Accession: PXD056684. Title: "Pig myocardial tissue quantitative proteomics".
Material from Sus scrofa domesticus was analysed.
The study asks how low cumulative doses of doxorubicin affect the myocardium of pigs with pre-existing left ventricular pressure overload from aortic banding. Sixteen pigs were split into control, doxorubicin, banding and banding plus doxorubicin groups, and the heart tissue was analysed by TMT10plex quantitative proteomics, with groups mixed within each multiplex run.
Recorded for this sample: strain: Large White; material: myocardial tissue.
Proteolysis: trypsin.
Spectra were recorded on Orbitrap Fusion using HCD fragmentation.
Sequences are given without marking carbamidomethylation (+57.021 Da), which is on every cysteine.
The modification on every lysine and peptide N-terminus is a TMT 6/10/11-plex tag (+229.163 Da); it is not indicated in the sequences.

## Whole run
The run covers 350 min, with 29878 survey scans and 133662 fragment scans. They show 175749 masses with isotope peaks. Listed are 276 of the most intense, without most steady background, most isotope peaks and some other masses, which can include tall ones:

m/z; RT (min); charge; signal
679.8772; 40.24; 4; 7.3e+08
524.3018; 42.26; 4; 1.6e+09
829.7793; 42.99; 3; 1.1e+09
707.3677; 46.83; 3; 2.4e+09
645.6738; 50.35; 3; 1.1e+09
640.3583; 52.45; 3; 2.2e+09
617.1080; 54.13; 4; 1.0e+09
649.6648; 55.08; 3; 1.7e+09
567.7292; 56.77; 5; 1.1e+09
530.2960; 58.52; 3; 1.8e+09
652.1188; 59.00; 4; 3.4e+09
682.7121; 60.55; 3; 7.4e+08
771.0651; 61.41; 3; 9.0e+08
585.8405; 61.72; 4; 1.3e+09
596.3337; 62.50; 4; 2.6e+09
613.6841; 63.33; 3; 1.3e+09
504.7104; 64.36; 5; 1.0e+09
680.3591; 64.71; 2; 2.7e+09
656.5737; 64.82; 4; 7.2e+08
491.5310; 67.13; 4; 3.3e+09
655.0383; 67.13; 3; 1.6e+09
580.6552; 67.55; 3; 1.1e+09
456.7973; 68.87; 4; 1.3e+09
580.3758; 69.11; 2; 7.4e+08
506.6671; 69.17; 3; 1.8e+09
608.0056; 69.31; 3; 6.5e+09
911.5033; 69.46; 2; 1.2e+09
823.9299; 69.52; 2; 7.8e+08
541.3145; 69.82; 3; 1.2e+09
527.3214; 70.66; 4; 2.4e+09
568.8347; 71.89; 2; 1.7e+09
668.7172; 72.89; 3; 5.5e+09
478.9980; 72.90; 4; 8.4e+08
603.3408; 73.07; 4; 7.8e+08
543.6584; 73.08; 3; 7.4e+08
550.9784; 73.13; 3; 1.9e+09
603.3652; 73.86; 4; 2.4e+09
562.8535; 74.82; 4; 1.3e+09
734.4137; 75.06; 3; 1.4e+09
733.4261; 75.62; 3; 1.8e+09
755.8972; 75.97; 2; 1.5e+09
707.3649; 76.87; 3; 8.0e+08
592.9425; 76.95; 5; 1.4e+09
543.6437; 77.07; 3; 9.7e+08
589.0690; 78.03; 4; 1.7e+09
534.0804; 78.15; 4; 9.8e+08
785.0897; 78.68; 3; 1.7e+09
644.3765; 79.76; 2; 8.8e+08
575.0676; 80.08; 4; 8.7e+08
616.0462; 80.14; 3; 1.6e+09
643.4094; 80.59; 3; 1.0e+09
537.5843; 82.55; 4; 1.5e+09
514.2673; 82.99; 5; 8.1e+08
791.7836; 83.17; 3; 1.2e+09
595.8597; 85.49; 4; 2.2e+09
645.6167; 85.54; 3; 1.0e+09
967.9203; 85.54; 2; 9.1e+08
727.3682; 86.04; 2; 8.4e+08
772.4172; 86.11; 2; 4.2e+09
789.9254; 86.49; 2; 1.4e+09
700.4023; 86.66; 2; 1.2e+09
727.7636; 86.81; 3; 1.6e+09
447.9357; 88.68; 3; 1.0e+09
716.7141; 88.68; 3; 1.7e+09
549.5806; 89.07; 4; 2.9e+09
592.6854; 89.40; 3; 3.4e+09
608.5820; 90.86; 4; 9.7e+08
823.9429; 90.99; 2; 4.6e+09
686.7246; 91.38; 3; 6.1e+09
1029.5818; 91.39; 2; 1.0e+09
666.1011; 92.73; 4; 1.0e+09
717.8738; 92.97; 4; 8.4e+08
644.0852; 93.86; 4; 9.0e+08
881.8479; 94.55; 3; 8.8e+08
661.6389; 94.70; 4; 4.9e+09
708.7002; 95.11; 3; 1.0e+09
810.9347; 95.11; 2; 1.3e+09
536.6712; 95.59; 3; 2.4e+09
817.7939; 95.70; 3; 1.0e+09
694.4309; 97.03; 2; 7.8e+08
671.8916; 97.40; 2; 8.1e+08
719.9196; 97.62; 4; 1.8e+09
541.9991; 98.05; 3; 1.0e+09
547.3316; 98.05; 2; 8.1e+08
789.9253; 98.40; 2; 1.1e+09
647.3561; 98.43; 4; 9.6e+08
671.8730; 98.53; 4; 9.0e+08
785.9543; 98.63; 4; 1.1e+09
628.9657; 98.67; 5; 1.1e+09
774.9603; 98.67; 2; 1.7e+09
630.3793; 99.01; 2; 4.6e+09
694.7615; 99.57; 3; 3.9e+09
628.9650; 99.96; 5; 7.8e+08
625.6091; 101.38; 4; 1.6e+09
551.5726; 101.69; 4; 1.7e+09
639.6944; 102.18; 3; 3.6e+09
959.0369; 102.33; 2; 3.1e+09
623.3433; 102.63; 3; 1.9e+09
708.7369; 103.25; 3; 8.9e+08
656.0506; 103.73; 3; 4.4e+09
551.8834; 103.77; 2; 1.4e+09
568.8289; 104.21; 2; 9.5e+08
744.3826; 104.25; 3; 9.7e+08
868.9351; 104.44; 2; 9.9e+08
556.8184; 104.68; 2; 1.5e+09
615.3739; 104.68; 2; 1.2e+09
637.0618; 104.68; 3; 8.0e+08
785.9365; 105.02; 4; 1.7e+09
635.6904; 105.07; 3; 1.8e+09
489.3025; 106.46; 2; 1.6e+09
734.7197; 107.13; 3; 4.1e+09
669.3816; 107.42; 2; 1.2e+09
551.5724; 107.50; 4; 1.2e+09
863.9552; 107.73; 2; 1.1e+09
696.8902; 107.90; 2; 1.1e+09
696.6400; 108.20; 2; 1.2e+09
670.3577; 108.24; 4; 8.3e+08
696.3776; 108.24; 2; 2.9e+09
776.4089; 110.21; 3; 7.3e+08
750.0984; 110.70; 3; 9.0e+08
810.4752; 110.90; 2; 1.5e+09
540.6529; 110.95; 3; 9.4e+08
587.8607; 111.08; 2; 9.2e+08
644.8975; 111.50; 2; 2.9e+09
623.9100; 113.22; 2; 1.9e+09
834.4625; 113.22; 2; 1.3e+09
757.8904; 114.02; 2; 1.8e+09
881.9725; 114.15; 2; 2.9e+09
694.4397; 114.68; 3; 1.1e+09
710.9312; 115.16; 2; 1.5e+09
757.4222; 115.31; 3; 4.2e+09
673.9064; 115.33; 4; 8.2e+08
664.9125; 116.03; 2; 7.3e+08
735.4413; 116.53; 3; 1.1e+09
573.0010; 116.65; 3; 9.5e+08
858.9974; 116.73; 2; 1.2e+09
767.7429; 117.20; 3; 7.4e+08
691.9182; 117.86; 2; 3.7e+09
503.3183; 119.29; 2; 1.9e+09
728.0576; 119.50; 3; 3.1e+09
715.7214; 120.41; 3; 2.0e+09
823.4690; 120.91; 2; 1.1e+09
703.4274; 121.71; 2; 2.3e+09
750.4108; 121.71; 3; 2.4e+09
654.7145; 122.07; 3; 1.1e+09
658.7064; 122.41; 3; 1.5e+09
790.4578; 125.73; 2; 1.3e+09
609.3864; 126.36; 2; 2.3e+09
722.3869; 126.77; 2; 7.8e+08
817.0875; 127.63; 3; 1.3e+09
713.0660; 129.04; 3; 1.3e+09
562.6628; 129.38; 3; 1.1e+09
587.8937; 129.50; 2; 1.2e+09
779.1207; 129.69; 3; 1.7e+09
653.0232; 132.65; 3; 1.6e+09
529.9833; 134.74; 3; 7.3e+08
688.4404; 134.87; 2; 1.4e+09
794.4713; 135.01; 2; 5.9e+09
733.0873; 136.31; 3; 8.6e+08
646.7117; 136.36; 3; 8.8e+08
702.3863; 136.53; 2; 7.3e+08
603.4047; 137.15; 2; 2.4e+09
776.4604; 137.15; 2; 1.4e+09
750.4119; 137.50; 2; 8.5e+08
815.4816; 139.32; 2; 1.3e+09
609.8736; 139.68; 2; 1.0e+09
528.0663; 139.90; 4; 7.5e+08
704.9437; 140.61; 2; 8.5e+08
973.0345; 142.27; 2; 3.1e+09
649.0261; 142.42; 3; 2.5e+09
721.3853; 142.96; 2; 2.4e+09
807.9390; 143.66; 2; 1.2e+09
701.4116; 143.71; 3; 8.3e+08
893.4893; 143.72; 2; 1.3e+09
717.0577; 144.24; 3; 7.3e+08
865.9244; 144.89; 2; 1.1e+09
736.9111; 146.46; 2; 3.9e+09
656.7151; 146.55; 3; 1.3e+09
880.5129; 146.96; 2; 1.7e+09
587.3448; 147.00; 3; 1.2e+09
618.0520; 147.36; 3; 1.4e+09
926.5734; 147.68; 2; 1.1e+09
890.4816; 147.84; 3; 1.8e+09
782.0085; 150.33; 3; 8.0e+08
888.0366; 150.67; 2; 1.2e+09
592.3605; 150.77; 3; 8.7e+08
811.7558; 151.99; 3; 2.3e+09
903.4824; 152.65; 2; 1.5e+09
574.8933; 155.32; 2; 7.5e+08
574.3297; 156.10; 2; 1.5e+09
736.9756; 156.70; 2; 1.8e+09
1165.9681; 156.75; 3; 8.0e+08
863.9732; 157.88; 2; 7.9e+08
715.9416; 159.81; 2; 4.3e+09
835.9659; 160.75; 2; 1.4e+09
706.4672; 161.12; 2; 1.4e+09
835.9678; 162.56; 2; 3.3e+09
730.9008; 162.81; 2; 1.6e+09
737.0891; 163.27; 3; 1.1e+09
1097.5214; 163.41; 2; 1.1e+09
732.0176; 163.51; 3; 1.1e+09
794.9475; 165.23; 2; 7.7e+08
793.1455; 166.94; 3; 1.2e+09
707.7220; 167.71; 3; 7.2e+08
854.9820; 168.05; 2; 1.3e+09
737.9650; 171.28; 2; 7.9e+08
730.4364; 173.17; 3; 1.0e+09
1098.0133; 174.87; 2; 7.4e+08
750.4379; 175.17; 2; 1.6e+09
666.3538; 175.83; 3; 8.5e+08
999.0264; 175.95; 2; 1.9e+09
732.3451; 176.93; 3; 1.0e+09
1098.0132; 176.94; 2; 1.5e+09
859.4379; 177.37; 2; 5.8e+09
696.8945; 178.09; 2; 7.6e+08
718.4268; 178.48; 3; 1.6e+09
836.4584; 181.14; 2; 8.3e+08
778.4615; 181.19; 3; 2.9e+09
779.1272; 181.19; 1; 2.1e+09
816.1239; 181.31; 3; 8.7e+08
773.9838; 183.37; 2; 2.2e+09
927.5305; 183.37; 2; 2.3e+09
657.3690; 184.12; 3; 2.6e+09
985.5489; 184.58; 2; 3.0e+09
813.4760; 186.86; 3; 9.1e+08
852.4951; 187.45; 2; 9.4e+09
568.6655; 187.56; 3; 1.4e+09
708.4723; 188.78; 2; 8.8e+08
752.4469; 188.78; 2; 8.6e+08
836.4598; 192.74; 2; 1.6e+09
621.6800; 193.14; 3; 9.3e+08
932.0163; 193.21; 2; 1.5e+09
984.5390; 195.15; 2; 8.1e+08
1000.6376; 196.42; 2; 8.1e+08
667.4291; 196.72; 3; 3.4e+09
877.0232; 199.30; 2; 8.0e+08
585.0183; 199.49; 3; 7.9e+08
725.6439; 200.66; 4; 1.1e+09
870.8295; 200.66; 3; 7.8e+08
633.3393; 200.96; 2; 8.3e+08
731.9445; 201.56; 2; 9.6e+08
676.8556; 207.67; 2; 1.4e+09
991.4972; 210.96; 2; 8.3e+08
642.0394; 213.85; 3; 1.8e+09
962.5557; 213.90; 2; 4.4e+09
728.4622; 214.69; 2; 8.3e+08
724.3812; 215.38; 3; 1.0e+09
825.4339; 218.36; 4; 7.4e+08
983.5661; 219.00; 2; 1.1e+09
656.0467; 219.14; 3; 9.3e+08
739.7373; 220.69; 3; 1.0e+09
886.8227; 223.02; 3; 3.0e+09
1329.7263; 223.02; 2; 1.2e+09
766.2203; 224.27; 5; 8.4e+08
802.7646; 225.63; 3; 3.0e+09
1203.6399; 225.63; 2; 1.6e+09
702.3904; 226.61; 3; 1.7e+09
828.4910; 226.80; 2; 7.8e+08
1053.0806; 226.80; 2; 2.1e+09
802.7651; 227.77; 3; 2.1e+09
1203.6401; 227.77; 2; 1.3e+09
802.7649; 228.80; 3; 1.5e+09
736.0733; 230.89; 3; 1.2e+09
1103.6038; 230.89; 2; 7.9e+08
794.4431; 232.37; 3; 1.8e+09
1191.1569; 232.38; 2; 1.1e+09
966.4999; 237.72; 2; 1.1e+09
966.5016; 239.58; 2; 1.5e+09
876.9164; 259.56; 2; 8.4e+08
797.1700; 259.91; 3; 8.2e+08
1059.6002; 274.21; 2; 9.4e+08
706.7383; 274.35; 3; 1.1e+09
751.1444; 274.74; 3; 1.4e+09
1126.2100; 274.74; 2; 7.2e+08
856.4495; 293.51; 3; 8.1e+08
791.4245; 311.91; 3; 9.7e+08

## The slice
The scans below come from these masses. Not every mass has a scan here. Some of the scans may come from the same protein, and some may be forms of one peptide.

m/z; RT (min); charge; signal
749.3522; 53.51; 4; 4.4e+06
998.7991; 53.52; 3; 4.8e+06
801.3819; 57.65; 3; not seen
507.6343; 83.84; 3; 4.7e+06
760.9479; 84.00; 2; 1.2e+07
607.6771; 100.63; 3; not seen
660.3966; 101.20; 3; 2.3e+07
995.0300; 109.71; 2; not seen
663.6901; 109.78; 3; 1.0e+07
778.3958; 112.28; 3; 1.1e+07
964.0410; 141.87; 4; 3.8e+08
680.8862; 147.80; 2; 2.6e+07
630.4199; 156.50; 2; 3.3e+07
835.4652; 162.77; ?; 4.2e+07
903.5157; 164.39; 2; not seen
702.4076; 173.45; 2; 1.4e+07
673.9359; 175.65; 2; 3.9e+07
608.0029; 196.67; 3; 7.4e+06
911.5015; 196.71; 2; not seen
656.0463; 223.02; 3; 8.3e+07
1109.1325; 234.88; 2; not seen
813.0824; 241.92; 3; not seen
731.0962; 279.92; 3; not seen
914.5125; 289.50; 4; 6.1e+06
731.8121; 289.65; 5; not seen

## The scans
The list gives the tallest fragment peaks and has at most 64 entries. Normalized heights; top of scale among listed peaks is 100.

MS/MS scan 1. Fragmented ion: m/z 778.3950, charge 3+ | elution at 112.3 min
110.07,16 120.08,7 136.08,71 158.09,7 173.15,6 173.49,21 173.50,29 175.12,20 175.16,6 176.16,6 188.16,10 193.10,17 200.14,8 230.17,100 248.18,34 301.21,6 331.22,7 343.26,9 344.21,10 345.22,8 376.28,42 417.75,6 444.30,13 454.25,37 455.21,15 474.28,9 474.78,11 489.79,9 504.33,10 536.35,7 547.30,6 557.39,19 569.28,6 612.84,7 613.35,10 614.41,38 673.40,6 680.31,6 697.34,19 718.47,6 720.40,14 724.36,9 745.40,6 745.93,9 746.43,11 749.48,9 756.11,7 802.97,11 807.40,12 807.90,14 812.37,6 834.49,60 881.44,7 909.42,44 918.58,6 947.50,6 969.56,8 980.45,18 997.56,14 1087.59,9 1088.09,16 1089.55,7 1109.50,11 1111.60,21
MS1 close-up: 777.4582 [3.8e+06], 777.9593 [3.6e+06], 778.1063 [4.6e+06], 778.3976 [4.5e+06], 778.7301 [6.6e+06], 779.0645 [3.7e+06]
Best match: TLLGYGYNLEAPDQDHAAR (firm)
Fragment annotation:
110.07 imm(H)
136.08 imm(Y)
158.09 y1-NH3
175.12 y1
230.17 tag ion
331.22 b1
444.30 b2
454.25 y4
455.21 y8++
557.39 b3
569.28 y5
614.41 b4
680.31 y6-NH3
697.34 y6
812.37 y7
834.49 b6
909.42 y8
969.56 a7
980.45 y9
997.56 b7
1109.50 y10
1111.60 b8

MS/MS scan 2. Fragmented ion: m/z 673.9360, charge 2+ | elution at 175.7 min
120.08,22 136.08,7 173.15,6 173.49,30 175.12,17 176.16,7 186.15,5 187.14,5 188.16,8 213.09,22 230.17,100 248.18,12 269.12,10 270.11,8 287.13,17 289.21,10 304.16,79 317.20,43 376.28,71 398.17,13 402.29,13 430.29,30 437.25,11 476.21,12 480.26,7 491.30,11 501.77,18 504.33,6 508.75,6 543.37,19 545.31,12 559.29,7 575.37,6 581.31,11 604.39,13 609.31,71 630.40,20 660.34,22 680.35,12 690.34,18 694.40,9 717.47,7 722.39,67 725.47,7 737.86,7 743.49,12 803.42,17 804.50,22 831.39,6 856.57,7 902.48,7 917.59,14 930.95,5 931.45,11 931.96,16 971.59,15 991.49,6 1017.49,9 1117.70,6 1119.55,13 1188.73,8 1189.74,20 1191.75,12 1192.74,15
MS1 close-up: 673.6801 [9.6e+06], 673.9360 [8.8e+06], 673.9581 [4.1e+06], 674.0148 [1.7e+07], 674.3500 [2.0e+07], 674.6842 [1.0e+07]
Best match: SIISLLDK (firm)
Fragment annotation:
230.17 tag ion
289.21 a1
317.20 b1
376.28 y1
402.29 a2
430.29 b2
491.30 y2
543.37 b3
604.39 y3
630.40 b4
717.47 y4
725.47 b5-H2O
743.49 b5
804.50 y5
856.57 b6
917.59 y6
971.59 b7

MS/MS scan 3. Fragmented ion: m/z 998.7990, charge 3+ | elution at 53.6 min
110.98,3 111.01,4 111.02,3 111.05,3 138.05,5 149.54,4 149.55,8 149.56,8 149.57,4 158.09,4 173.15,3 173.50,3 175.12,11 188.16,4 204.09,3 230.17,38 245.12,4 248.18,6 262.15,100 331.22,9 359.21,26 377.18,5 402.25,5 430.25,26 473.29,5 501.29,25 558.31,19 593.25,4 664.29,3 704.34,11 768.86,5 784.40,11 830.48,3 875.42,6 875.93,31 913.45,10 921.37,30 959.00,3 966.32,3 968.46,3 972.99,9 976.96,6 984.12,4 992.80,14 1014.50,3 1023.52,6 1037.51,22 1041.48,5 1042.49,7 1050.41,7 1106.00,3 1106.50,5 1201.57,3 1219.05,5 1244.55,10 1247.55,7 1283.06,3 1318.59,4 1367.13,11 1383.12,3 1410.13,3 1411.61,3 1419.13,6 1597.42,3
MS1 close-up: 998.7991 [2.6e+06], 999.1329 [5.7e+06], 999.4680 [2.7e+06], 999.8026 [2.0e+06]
Best match: EAAGPEEESDTLEKEPCASEDSR (firm)
Fragment annotation:
158.09 y1-NH3
175.12 y1
230.17 tag ion
245.12 y2-NH3
262.15 y2
331.22 a1
359.21 b1
377.18 y3
402.25 a2
430.25 b2
473.29 a3
501.29 b3
558.31 b4
593.25 y5
664.29 y6
704.34 y10++
768.86 y11++
784.40 b6
875.93 y13++
913.45 b7
921.37 y8
972.99 b14++
976.96 y15++
992.80 prec-H2O+++
1037.51 b15++
1041.48 y16++
1042.49 b8
1050.41 y9
1106.00 y17++
1106.50 y17++ 13C
1201.57 b18++
1219.05 y19++
1244.55 b10
1247.55 y20++
1318.59 y22++
1367.13 b21++

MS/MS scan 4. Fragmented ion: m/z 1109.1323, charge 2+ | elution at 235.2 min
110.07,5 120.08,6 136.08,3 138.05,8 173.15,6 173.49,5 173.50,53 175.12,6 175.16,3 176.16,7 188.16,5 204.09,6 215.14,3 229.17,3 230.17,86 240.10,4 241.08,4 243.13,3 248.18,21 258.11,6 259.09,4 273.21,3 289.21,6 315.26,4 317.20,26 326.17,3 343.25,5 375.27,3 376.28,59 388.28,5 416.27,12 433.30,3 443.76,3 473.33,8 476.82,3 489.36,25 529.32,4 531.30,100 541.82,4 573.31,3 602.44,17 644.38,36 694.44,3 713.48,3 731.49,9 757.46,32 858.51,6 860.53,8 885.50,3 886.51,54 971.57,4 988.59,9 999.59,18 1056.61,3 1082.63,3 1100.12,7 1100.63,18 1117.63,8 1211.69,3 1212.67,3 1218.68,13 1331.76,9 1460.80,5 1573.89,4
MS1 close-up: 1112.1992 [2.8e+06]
Best match: SVDILELTEQEELLK (firm)
Fragment annotation:
215.14 internal LT
230.17 tag ion
240.10 internal EQ-H2O
241.08 internal EE-H2O
243.13 internal LE
258.11 internal EQ
259.09 internal EE
289.21 a1
317.20 b1
376.28 y1
388.28 a2
416.27 b2
489.36 y2
531.30 b3
602.44 y3
644.38 b4
713.48 y4-H2O
731.49 y4
757.46 b5
858.51 a6
860.53 y5
886.51 b6
988.59 y6
999.59 b7
1082.63 b8-H2O
1100.12 prec-H2O++
1100.63 b8
1117.63 y7
1218.68 y8
1331.76 y9
1460.80 y10
1573.89 y11

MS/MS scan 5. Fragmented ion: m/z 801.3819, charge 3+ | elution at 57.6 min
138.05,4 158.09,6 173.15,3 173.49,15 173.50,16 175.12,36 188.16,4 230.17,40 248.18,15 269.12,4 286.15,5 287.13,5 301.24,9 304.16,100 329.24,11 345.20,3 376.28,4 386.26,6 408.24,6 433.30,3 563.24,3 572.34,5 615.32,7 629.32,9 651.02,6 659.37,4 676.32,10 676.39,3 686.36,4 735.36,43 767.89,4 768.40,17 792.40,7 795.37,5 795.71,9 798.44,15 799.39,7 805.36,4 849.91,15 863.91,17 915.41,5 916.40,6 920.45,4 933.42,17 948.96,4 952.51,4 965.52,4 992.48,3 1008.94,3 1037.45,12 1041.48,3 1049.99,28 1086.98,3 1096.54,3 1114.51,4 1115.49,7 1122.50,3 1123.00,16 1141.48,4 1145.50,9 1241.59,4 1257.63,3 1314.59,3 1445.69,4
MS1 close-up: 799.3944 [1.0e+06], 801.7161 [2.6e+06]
Best match: VGWSRPGCQPDQELGSDER (firm)
Fragment annotation:
158.09 y1-NH3
175.12 y1
230.17 tag ion
286.15 y2-H2O
287.13 y2-NH3
301.24 a1
304.16 y2
329.24 b1
386.26 b2
408.24 b5++
563.24 y5
572.34 b3
629.32 b9++
659.37 b4
676.32 y6
735.36 b11++
795.37 prec-H2O+++
795.71 prec-NH3+++
798.44 b5-NH3
799.39 b12++
805.36 y7
863.91 b13++
915.41 y8-H2O
916.40 y8-NH3
920.45 b14++
933.42 y8
948.96 b15++
952.51 b7-NH3
992.48 b16++
1008.94 y17++
1037.45 y18++
1041.48 b17-NH3++
1049.99 b17++
1114.51 b18++
1145.50 y10
1257.63 b9

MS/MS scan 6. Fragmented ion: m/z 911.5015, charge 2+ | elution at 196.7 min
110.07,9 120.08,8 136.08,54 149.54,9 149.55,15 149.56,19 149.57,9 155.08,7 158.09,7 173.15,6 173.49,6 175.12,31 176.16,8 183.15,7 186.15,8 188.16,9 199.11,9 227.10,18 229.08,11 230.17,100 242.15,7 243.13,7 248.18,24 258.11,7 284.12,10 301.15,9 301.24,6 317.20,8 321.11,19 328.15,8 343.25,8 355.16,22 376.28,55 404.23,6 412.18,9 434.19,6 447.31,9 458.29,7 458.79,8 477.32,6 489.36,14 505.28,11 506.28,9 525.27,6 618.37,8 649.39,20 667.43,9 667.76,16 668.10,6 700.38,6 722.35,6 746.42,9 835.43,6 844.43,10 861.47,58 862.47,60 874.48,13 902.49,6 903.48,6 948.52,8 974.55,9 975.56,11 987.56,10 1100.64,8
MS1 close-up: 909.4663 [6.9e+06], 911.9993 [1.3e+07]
Best match: SSTLQQLISETMVR (firm)
Fragment annotation:
158.09 y1-NH3
175.12 y1
230.17 tag ion
317.20 b1
404.23 b2
505.28 b3
506.28 y4
618.37 b4
722.35 y6
746.42 b5
835.43 y7
874.48 b6
902.49 prec-H2O++
948.52 y8
987.56 b7
1100.64 b8

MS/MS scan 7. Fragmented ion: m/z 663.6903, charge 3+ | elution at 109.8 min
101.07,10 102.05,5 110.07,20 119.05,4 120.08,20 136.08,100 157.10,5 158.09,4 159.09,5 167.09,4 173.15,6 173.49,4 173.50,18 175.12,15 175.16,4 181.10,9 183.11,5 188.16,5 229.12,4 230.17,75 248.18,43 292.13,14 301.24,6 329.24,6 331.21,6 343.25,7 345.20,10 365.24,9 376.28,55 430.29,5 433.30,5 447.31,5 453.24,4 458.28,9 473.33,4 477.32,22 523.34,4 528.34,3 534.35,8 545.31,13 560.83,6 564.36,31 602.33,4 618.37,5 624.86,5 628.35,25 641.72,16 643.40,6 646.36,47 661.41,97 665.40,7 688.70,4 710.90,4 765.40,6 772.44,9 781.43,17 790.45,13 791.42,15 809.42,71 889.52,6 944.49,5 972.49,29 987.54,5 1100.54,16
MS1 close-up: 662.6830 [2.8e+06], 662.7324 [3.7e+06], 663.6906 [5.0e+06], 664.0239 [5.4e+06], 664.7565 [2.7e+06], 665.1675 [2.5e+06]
Best match: DLSTYYQVEPSTK (firm)
Fragment annotation:
101.07 imm(Q)
102.05 imm(E)
136.08 imm(Y)
229.12 internal VE
230.17 tag ion
292.13 internal YQ
331.21 y4++
345.20 b1
376.28 y1
430.29 a2
458.28 b2
477.32 y2
545.31 b3
564.36 y3
618.37 a4
628.35 b4-H2O
643.40 y4-H2O
646.36 b4
661.41 y4
772.44 y5-H2O
781.43 a5
790.45 y5
791.42 b5-H2O
809.42 b5
889.52 y6
944.49 a6
972.49 b6
1100.54 b7

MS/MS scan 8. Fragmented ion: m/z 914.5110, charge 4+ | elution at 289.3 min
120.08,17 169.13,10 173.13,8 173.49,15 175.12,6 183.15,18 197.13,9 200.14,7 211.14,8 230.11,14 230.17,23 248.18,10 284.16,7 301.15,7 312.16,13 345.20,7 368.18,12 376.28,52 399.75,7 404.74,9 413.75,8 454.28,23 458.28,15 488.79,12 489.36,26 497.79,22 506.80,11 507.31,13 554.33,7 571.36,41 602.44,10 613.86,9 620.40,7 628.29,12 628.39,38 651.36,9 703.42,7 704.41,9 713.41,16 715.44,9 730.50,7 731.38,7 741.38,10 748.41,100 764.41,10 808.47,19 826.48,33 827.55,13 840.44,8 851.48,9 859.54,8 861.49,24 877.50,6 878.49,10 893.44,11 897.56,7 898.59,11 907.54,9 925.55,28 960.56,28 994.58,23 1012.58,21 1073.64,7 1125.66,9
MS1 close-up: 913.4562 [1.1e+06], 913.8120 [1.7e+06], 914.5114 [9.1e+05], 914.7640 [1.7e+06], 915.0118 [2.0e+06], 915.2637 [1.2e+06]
Best match: DLLGPTVSLTQAAFTPIPVDTSQIVLPPHLER (good)
Fragment annotation:
120.08 imm(F)
169.13 internal PV-CO
175.12 y1
183.15 internal PI-CO
197.13 internal PV
211.14 internal PI
230.11 internal TQ
230.17 tag ion
301.15 internal TQA
312.16 internal PVD
345.20 b1
458.28 b2
571.36 b3
628.29 internal PVDTSQ
628.39 b4
651.36 y5
731.38 y6-NH3
748.41 y6
808.47 b6-H2O
826.48 b6
861.49 y7
897.56 a7
907.54 b7-H2O
925.55 b7
960.56 y8
994.58 b8-H2O
1012.58 b8
1073.64 y9
1125.66 b9

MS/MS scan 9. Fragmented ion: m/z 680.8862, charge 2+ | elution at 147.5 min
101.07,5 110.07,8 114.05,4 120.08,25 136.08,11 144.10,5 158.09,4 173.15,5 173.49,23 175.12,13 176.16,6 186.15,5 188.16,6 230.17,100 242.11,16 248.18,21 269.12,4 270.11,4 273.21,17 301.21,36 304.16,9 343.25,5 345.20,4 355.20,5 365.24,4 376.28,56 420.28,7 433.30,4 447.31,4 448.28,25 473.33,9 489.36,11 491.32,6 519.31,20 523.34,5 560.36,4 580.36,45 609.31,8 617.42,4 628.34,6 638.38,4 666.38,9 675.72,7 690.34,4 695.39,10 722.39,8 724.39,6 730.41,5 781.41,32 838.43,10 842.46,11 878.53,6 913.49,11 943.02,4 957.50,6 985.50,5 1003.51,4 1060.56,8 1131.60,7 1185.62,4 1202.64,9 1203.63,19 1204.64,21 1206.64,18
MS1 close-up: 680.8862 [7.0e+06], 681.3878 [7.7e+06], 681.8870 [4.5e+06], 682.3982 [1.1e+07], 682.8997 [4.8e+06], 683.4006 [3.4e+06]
Best match: AFAFDGFK (firm)
Fragment annotation:
120.08 imm(F)
230.17 tag ion
273.21 a1
301.21 b1
376.28 y1
420.28 a2
448.28 b2
491.32 a3
519.31 b3
523.34 y2
580.36 y3
638.38 a4
666.38 b4
695.39 y4
781.41 b5
838.43 b6
842.46 y5
913.49 y6
957.50 a7
985.50 b7
1060.56 y7

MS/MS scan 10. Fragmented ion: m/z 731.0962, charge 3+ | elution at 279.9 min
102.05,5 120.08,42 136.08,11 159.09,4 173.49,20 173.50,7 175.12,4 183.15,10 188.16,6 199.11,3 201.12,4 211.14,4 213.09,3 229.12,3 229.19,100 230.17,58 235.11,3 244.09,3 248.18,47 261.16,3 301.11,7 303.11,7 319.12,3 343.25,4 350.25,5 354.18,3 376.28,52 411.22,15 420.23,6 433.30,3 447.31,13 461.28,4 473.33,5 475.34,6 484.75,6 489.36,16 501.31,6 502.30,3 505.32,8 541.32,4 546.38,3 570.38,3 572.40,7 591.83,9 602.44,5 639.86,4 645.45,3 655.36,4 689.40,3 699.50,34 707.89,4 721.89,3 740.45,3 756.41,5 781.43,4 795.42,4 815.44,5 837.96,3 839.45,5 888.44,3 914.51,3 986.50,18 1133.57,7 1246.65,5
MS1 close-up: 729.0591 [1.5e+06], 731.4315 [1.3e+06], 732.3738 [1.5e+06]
Best match: DPVGGTTEFLFVPLIK (firm)
Fragment annotation:
102.05 imm(E)
120.08 imm(F)
230.17 tag ion
350.25 y4++
376.28 y1
489.36 y2
541.32 b3
602.44 y3
655.36 b5
699.50 y4
756.41 b6
839.45 b7-H2O
986.50 b8
1133.57 b9
1246.65 b10

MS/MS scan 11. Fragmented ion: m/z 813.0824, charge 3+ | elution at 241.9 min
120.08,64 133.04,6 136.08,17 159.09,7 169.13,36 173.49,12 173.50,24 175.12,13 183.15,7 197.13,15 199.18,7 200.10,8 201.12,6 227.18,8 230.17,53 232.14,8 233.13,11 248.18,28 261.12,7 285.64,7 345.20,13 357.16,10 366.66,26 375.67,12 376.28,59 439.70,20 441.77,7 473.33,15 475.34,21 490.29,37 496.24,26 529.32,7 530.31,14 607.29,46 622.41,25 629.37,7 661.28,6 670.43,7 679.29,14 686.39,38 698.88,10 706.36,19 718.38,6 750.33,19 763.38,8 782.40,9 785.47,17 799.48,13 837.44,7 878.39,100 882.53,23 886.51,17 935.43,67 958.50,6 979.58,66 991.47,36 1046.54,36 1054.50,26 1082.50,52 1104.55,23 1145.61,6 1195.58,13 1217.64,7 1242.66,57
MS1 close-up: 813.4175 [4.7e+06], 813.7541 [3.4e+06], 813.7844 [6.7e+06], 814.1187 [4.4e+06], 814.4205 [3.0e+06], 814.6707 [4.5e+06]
Best match: DFDVGDGFIPVCSLGVAQVGR (firm)
Fragment annotation:
120.08 imm(F)
133.04 imm(C(cam))
175.12 y1
230.17 tag ion
232.14 y2
345.20 b1
357.16 internal PVC
530.31 y5
607.29 b3
629.37 y6
686.39 y7
706.36 b4
763.38 b5
799.48 y8
886.51 y9
935.43 b7
1046.54 y10
1054.50 a8
1082.50 b8
1145.61 y11
1195.58 b9
1242.66 y12
Likely co-fragmented peptide: DSCSAQILILEPPYFVK, 3+, precursor 813.45. Ions: y1 376.28, y2 475.34, y3 622.41, b4 679.29, b5 750.33, y4 785.47, b6 878.39, y5 882.53, y6 979.58, b7 991.47, b8 1104.55, b9 1217.64

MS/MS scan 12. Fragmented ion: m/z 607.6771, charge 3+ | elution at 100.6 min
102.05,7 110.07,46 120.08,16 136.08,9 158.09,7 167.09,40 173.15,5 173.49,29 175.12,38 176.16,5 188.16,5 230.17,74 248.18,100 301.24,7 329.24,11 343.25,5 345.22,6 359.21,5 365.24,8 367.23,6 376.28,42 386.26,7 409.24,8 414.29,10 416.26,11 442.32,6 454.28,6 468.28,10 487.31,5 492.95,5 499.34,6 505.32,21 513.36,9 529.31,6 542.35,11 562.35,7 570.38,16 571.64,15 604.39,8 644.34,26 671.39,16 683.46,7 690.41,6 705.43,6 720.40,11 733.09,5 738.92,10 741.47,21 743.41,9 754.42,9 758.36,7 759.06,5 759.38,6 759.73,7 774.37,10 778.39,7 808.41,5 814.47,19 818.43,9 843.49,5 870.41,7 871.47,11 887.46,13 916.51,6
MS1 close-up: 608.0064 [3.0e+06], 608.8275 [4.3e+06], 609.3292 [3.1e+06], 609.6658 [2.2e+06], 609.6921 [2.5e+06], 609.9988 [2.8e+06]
Best match: ALQEM[+15.9949]LANTVEK (good)
Fragment annotation:
102.05 imm(E)
230.17 tag ion
376.28 y1
414.29 b2
487.31 y2-H2O
505.32 y2
542.35 b3
604.39 y3
671.39 b4
705.43 y4
754.42 b5-CH4SO
818.43 b5

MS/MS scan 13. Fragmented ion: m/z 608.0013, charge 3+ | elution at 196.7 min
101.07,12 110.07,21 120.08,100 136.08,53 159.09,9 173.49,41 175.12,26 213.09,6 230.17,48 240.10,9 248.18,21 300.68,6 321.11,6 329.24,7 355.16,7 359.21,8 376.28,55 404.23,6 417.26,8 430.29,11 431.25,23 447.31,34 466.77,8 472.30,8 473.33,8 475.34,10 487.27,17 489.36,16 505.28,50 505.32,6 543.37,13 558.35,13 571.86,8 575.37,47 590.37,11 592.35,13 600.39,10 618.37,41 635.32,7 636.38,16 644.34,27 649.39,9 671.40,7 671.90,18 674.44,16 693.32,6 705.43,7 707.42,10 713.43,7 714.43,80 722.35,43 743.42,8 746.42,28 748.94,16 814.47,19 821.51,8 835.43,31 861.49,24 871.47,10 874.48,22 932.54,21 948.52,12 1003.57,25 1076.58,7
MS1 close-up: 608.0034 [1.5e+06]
Same neutral mass as scan 6, in a different charge state and at about the same time. The peaks in common include scan 6's b3, b4, b5, b6, y1, y6, y7 and y8.
Best match: SSTLQQLISETMVR (firm)
Fragment annotation:
101.07 imm(Q)
175.12 y1
230.17 tag ion
404.23 b2
487.27 b3-H2O
505.28 b3
590.37 a4
618.37 b4
635.32 y5
722.35 y6
746.42 b5
835.43 y7
874.48 b6
948.52 y8
1076.58 y9

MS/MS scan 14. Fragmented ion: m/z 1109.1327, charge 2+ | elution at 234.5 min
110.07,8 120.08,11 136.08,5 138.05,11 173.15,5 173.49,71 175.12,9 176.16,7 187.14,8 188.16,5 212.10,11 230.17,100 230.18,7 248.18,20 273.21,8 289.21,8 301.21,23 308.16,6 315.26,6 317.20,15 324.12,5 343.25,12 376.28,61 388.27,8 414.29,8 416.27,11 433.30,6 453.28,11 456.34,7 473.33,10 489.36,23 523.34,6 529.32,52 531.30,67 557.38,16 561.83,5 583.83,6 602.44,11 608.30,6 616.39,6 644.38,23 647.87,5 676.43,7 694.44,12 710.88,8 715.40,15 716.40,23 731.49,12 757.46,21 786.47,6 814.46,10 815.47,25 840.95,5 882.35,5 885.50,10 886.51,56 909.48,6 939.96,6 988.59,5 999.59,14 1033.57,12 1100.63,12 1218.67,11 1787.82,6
The same precursor as scan 4. Shared peaks include scan 4's b7, b8, y1, y2, y3, y4, y6 and y8.
Best match: SVDILELTEQEELLK (firm)
Fragment annotation:
230.17 tag ion
289.21 a1
317.20 b1
376.28 y1
388.27 a2
416.27 b2
489.36 y2
531.30 b3
602.44 y3
616.39 a4
644.38 b4
731.49 y4
757.46 b5
886.51 b6
988.59 y6
999.59 b7
1100.63 b8
1218.67 y8

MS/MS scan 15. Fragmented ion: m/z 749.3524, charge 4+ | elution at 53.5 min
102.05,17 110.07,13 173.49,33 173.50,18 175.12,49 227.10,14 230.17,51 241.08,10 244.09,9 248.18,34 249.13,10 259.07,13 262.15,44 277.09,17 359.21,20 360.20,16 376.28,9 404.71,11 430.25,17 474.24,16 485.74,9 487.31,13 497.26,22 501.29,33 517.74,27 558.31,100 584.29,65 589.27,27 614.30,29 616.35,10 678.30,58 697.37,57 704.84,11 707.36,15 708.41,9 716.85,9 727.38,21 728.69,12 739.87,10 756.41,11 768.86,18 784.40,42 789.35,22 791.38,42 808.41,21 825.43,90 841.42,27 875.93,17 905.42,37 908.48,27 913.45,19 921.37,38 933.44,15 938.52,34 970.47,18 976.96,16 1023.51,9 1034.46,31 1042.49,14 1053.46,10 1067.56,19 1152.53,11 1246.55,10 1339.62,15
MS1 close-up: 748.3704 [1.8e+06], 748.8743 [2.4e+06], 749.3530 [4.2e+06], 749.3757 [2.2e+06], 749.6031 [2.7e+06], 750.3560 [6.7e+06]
The same neutral mass as scan 3, at another charge and at about the same time. Recurring here: that scan's b7, b8, y1, y2, y8, y11++, y13++ and y15++.
Best match: EAAGPEEESDTLEKEPCASEDSR (firm)
Fragment annotation:
102.05 imm(E)
175.12 y1
230.17 tag ion
262.15 y2
359.21 b1
430.25 b2
501.29 b3
558.31 b4
584.29 y13+++
616.35 internal EKE
756.41 a6
768.86 y11++
784.40 b6
875.93 y13++
913.45 b7
921.37 y8
933.44 y14++
976.96 y15++
1042.49 b8
Likely co-fragmented peptide: M[+15.9949]EGDLNEM[+15.9949]EIQLSHANR, 3+, precursor 750.02. Ions: y3 360.20, y4 497.26, b4 678.30, y6 697.37, b5 791.38, y7 825.43, b6 905.42, y8 938.52, b7 1034.46, y9 1067.56

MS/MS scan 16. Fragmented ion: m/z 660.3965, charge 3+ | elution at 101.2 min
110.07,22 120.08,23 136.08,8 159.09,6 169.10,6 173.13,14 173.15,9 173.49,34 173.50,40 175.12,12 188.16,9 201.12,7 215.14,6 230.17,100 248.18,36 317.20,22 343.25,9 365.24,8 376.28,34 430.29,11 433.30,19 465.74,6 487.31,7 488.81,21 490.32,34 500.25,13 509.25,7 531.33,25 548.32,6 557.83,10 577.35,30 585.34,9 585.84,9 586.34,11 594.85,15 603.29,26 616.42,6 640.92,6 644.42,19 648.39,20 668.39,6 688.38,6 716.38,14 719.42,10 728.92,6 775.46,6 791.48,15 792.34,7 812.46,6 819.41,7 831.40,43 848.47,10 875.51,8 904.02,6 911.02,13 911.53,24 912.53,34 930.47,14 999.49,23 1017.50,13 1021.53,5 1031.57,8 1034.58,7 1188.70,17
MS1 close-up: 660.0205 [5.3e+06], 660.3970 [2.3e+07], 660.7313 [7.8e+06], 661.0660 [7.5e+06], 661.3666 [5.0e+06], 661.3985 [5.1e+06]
Best match: SITLFPDENKK (good)
Fragment annotation:
120.08 imm(F)
230.17 tag ion
317.20 b1
376.28 y1
430.29 b2
488.81 y4++
531.33 b3
586.34 y6-NH3++
594.85 y6++
616.42 a4
644.42 b4
668.39 y7++
716.38 internal DENK
775.46 y9++
791.48 b5
1188.70 y6

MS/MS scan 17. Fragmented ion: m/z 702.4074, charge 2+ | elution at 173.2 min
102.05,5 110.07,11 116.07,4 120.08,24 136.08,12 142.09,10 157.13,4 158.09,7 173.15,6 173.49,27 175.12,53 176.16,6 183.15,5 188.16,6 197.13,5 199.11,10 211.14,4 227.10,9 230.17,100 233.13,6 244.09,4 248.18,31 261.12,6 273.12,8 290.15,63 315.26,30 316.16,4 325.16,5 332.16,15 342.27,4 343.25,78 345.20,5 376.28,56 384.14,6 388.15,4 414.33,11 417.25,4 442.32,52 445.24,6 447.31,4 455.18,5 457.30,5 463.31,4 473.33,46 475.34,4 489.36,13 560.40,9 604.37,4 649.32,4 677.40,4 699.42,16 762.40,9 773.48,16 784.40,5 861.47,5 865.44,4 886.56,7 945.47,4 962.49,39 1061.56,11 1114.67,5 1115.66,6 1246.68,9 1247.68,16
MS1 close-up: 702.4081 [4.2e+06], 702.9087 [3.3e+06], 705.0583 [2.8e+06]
Best match: LVPYALLDDR (firm)
Fragment annotation:
136.08 imm(Y)
158.09 y1-NH3
175.12 y1
197.13 internal VP
230.17 tag ion
233.13 internal PY-CO
261.12 internal PY
273.12 y2-NH3
290.15 y2
315.26 a1
332.16 internal PYA
343.25 b1
388.15 y3-NH3
414.33 a2
442.32 b2
445.24 internal PYAL
773.48 b5
865.44 y7
886.56 b6
945.47 y8-NH3
962.49 y8
1061.56 y9
1114.67 b8
1115.66 b8 13C

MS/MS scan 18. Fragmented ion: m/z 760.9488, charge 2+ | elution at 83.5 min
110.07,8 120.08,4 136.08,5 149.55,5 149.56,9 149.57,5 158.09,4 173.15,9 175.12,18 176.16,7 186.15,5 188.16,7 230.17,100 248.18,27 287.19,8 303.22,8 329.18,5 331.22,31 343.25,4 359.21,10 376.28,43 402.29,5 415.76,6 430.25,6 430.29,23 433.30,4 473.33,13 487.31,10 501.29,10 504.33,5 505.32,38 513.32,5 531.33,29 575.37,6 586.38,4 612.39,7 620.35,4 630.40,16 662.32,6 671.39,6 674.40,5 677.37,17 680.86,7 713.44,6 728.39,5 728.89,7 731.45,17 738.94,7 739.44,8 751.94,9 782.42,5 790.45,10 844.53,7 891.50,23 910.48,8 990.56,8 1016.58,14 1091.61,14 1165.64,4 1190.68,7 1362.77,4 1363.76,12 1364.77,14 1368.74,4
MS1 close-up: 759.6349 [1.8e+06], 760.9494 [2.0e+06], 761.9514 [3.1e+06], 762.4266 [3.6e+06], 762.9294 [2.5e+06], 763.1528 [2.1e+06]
Best match: TVTVTLGDEK (firm)
Fragment annotation:
230.17 tag ion
303.22 a1
331.22 b1
376.28 y1
402.29 a2
430.29 b2
487.31 y2-H2O
505.32 y2
513.32 b3-H2O
531.33 b3
612.39 b4-H2O
620.35 y3
630.40 b4
677.37 y4
713.44 b5-H2O
731.45 b5
751.94 prec-H2O++
790.45 y5
844.53 b6
891.50 y6
990.56 y7
1016.58 b8
1091.61 y8
1190.68 y9

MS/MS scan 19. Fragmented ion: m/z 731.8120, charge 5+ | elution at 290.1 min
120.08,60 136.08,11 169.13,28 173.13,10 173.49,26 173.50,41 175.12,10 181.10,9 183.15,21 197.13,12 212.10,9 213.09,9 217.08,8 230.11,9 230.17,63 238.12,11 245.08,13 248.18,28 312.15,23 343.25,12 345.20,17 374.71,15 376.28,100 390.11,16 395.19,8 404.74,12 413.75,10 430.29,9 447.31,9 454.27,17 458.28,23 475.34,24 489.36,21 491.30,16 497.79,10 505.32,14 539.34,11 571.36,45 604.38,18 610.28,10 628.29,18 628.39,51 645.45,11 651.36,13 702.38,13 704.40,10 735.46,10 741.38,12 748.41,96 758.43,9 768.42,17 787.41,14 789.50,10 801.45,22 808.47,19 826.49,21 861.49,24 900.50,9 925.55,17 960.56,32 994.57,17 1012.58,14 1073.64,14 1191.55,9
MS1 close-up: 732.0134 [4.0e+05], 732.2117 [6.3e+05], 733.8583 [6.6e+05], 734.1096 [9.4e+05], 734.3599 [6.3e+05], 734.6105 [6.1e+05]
The same neutral mass as scan 8, in a different charge state. Shared peaks include that scan's b7, b8, y1, y5, y6, y7, y8 and y9.
Best match: DLLGPTVSLTQAAFTPIPVDTSQIVLPPHLER (good)
Fragment annotation:
120.08 imm(F)
175.12 y1
230.17 tag ion
312.15 internal PVD
345.20 b1
374.71 y6++
430.29 a2
458.28 b2
571.36 b3
628.29 internal PVDTSQ
628.39 b4
651.36 y5
748.41 y6
808.47 b6-H2O
826.49 b6
861.49 y7
925.55 b7
960.56 y8
994.57 b8-H2O
1012.58 b8
1073.64 y9

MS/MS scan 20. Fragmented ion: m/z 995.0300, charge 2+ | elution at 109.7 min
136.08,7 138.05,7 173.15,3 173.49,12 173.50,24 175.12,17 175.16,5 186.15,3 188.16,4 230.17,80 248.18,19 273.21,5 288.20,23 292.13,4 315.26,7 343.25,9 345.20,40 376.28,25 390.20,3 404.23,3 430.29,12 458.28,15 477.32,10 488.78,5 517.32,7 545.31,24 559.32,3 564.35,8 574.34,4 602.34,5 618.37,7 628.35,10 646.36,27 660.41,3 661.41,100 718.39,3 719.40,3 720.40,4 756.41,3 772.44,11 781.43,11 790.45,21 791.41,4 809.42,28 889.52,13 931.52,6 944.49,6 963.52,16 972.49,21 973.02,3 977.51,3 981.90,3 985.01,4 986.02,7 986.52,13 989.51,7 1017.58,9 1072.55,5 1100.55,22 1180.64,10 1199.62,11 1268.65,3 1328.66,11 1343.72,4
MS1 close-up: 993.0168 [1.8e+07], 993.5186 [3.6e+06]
The same neutral mass as scan 7, at another charge and at about the same time. Shared peaks include that scan's b6, b7, y1, y2, y3, y4, y5 and y6.
Best match: DLSTYYQVEPSTK (firm)
Fragment annotation:
136.08 imm(Y)
230.17 tag ion
292.13 internal YQ
345.20 b1
376.28 y1
430.29 a2
458.28 b2
477.32 y2
517.32 a3
545.31 b3
564.35 y3
618.37 a4
628.35 b4-H2O
646.36 b4
661.41 y4
772.44 y5-H2O
781.43 a5
790.45 y5
809.42 b5
889.52 y6
944.49 a6
972.49 b6
986.02 prec-H2O++
986.52 prec-NH3++
1017.58 y7
1072.55 a7
1100.55 b7
1180.64 y8
1199.62 b8
1328.66 b9

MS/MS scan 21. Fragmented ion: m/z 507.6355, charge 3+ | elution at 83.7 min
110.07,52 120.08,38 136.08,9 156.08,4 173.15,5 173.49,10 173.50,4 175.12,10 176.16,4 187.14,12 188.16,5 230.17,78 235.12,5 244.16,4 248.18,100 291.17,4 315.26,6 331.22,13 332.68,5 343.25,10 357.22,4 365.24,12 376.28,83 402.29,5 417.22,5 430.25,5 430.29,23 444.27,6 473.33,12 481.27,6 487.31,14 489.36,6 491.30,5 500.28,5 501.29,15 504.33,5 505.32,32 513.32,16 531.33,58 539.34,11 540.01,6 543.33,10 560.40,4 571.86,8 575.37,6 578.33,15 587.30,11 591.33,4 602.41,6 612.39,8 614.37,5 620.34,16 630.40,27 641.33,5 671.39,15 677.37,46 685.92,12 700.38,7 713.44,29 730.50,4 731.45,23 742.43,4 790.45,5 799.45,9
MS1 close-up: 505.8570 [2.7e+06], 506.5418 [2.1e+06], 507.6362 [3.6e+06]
Same neutral mass as scan 18, in a different charge state and at about the same time. The peaks in common include scan 18's b3, b4, b5, y1, y2, y3, y4 and y5.
Best match: TVTVTLGDEK (firm)
Fragment annotation:
230.17 tag ion
244.16 y2-H2O++
331.22 b1
376.28 y1
402.29 a2
430.29 b2
487.31 y2-H2O
505.32 y2
513.32 b3-H2O
531.33 b3
602.41 a4
612.39 b4-H2O
620.34 y3
630.40 b4
677.37 y4
713.44 b5-H2O
731.45 b5
790.45 y5

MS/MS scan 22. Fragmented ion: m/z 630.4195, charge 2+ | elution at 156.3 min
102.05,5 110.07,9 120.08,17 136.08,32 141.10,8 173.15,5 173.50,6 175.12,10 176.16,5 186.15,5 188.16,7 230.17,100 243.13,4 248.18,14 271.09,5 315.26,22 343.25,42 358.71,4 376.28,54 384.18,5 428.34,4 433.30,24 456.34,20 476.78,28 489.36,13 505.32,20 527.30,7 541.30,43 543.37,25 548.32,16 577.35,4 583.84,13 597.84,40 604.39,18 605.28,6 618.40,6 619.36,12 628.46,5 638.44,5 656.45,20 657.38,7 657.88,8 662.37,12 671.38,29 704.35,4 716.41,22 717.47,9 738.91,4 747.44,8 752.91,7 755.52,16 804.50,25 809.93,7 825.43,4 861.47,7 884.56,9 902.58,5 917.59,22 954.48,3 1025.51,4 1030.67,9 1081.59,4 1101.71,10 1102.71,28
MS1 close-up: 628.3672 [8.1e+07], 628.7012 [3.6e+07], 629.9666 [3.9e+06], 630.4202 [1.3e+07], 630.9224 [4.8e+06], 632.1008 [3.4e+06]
Best match: LLSLVEK (firm)
Fragment annotation:
102.05 imm(E)
230.17 tag ion
315.26 a1
343.25 b1
376.28 y1
428.34 a2
456.34 b2
505.32 y2
543.37 b3
604.39 y3
628.46 a4
638.44 b4-H2O
656.45 b4
717.47 y4
755.52 b5
804.50 y5
884.56 b6
917.59 y6

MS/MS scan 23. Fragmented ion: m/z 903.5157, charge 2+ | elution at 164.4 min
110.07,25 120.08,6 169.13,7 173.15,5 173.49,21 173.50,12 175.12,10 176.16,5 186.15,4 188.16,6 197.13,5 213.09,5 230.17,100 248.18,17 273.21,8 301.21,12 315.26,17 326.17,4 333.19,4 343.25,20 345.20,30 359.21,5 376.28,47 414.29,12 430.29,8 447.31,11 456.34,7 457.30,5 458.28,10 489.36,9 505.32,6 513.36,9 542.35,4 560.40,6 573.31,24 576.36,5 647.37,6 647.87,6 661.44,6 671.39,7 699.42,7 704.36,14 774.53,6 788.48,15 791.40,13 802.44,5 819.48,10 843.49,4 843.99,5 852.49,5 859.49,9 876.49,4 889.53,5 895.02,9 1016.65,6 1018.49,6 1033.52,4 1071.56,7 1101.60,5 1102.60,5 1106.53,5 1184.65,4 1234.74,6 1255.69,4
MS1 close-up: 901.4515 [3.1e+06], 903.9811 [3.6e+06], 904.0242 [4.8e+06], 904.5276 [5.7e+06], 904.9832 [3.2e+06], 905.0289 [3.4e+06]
Best match: ALQEMLANTVEK via the M+1 peak (firm)
Fragment annotation:
230.17 tag ion
273.21 a1
301.21 b1
376.28 y1
414.29 b2
505.32 y2
542.35 b3
671.39 b4
802.44 b5
819.48 y5

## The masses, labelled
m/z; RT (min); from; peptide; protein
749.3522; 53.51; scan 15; EAAGPEEESDTLEKEPCASEDSR; Ryanodine receptor 2 (A0A4X1UPM2)
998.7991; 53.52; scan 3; EAAGPEEESDTLEKEPCASEDSR; Ryanodine receptor 2 (A0A4X1UPM2)
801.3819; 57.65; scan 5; VGWSRPGCQPDQELGSDER; Ryanodine receptor 2 (A0A4X1UPM2)
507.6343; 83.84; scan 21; TVTVTLGDEK; Ryanodine receptor 2 (A0A4X1UPM2)
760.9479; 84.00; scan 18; TVTVTLGDEK; Ryanodine receptor 2 (A0A4X1UPM2)
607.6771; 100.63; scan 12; ALQEM[+15.9949]LANTVEK; Ryanodine receptor 2 (A0A4X1UPM2)
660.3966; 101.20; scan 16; SITLFPDENKK; Ryanodine receptor 2 (A0A4X1UPM2)
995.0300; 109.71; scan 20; DLSTYYQVEPSTK; Ryanodine receptor 2 (A0A4X1UPM2)
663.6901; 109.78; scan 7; DLSTYYQVEPSTK; Ryanodine receptor 2 (A0A4X1UPM2)
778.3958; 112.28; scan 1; TLLGYGYNLEAPDQDHAAR; Ryanodine receptor 2 (A0A4X1UPM2)
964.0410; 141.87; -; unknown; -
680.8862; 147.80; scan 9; AFAFDGFK; Ryanodine receptor 2 (A0A4X1UPM2)
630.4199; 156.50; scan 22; LLSLVEK; Ryanodine receptor 2 (A0A4X1UPM2)
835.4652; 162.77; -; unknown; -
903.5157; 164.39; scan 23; ALQEMLANTVEK via the M+1 peak; Ryanodine receptor 2 (A0A4X1UPM2)
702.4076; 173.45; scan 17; LVPYALLDDR; Ryanodine receptor 2 (A0A4X1UPM2)
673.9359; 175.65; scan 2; SIISLLDK; Ryanodine receptor 2 (A0A4X1UPM2)
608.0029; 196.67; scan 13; SSTLQQLISETMVR; Ryanodine receptor 2 (A0A4X1UPM2)
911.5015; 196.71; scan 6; SSTLQQLISETMVR; Ryanodine receptor 2 (A0A4X1UPM2)
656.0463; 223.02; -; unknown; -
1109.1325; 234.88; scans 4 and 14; SVDILELTEQEELLK; Ryanodine receptor 2 (A0A4X1UPM2)
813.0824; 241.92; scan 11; DFDVGDGFIPVCSLGVAQVGR; Ryanodine receptor 2 (A0A4X1UPM2)
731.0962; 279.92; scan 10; DPVGGTTEFLFVPLIK; Ryanodine receptor 2 (A0A4X1UPM2)
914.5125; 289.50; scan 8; DLLGPTVSLTQAAFTPIPVDTSQIVLPPHLER; Ryanodine receptor 2 (A0A4X1UPM2)
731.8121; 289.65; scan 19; DLLGPTVSLTQAAFTPIPVDTSQIVLPPHLER; Ryanodine receptor 2 (A0A4X1UPM2)

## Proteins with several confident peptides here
- Scans 1, 2, 3, 4, 5, 6, 7, 8, 9, 10, 11, 12, 13, 14, 15, 16, 17, 18, 19, 20, 21, 22 and 23: 16 peptides of Ryanodine receptor 2 (A0A4X1UPM2). These scans cover residues 77-88, 596-603, 849-880, 1032-1041, 1056-1074, 1115-1141, 1194-1214, 1464-1473, 1526-1538, 1638-1652, 1735-1745, 1808-1823, 1853-1875, 2030-2036 and 2056-2069 of its 4967 residues.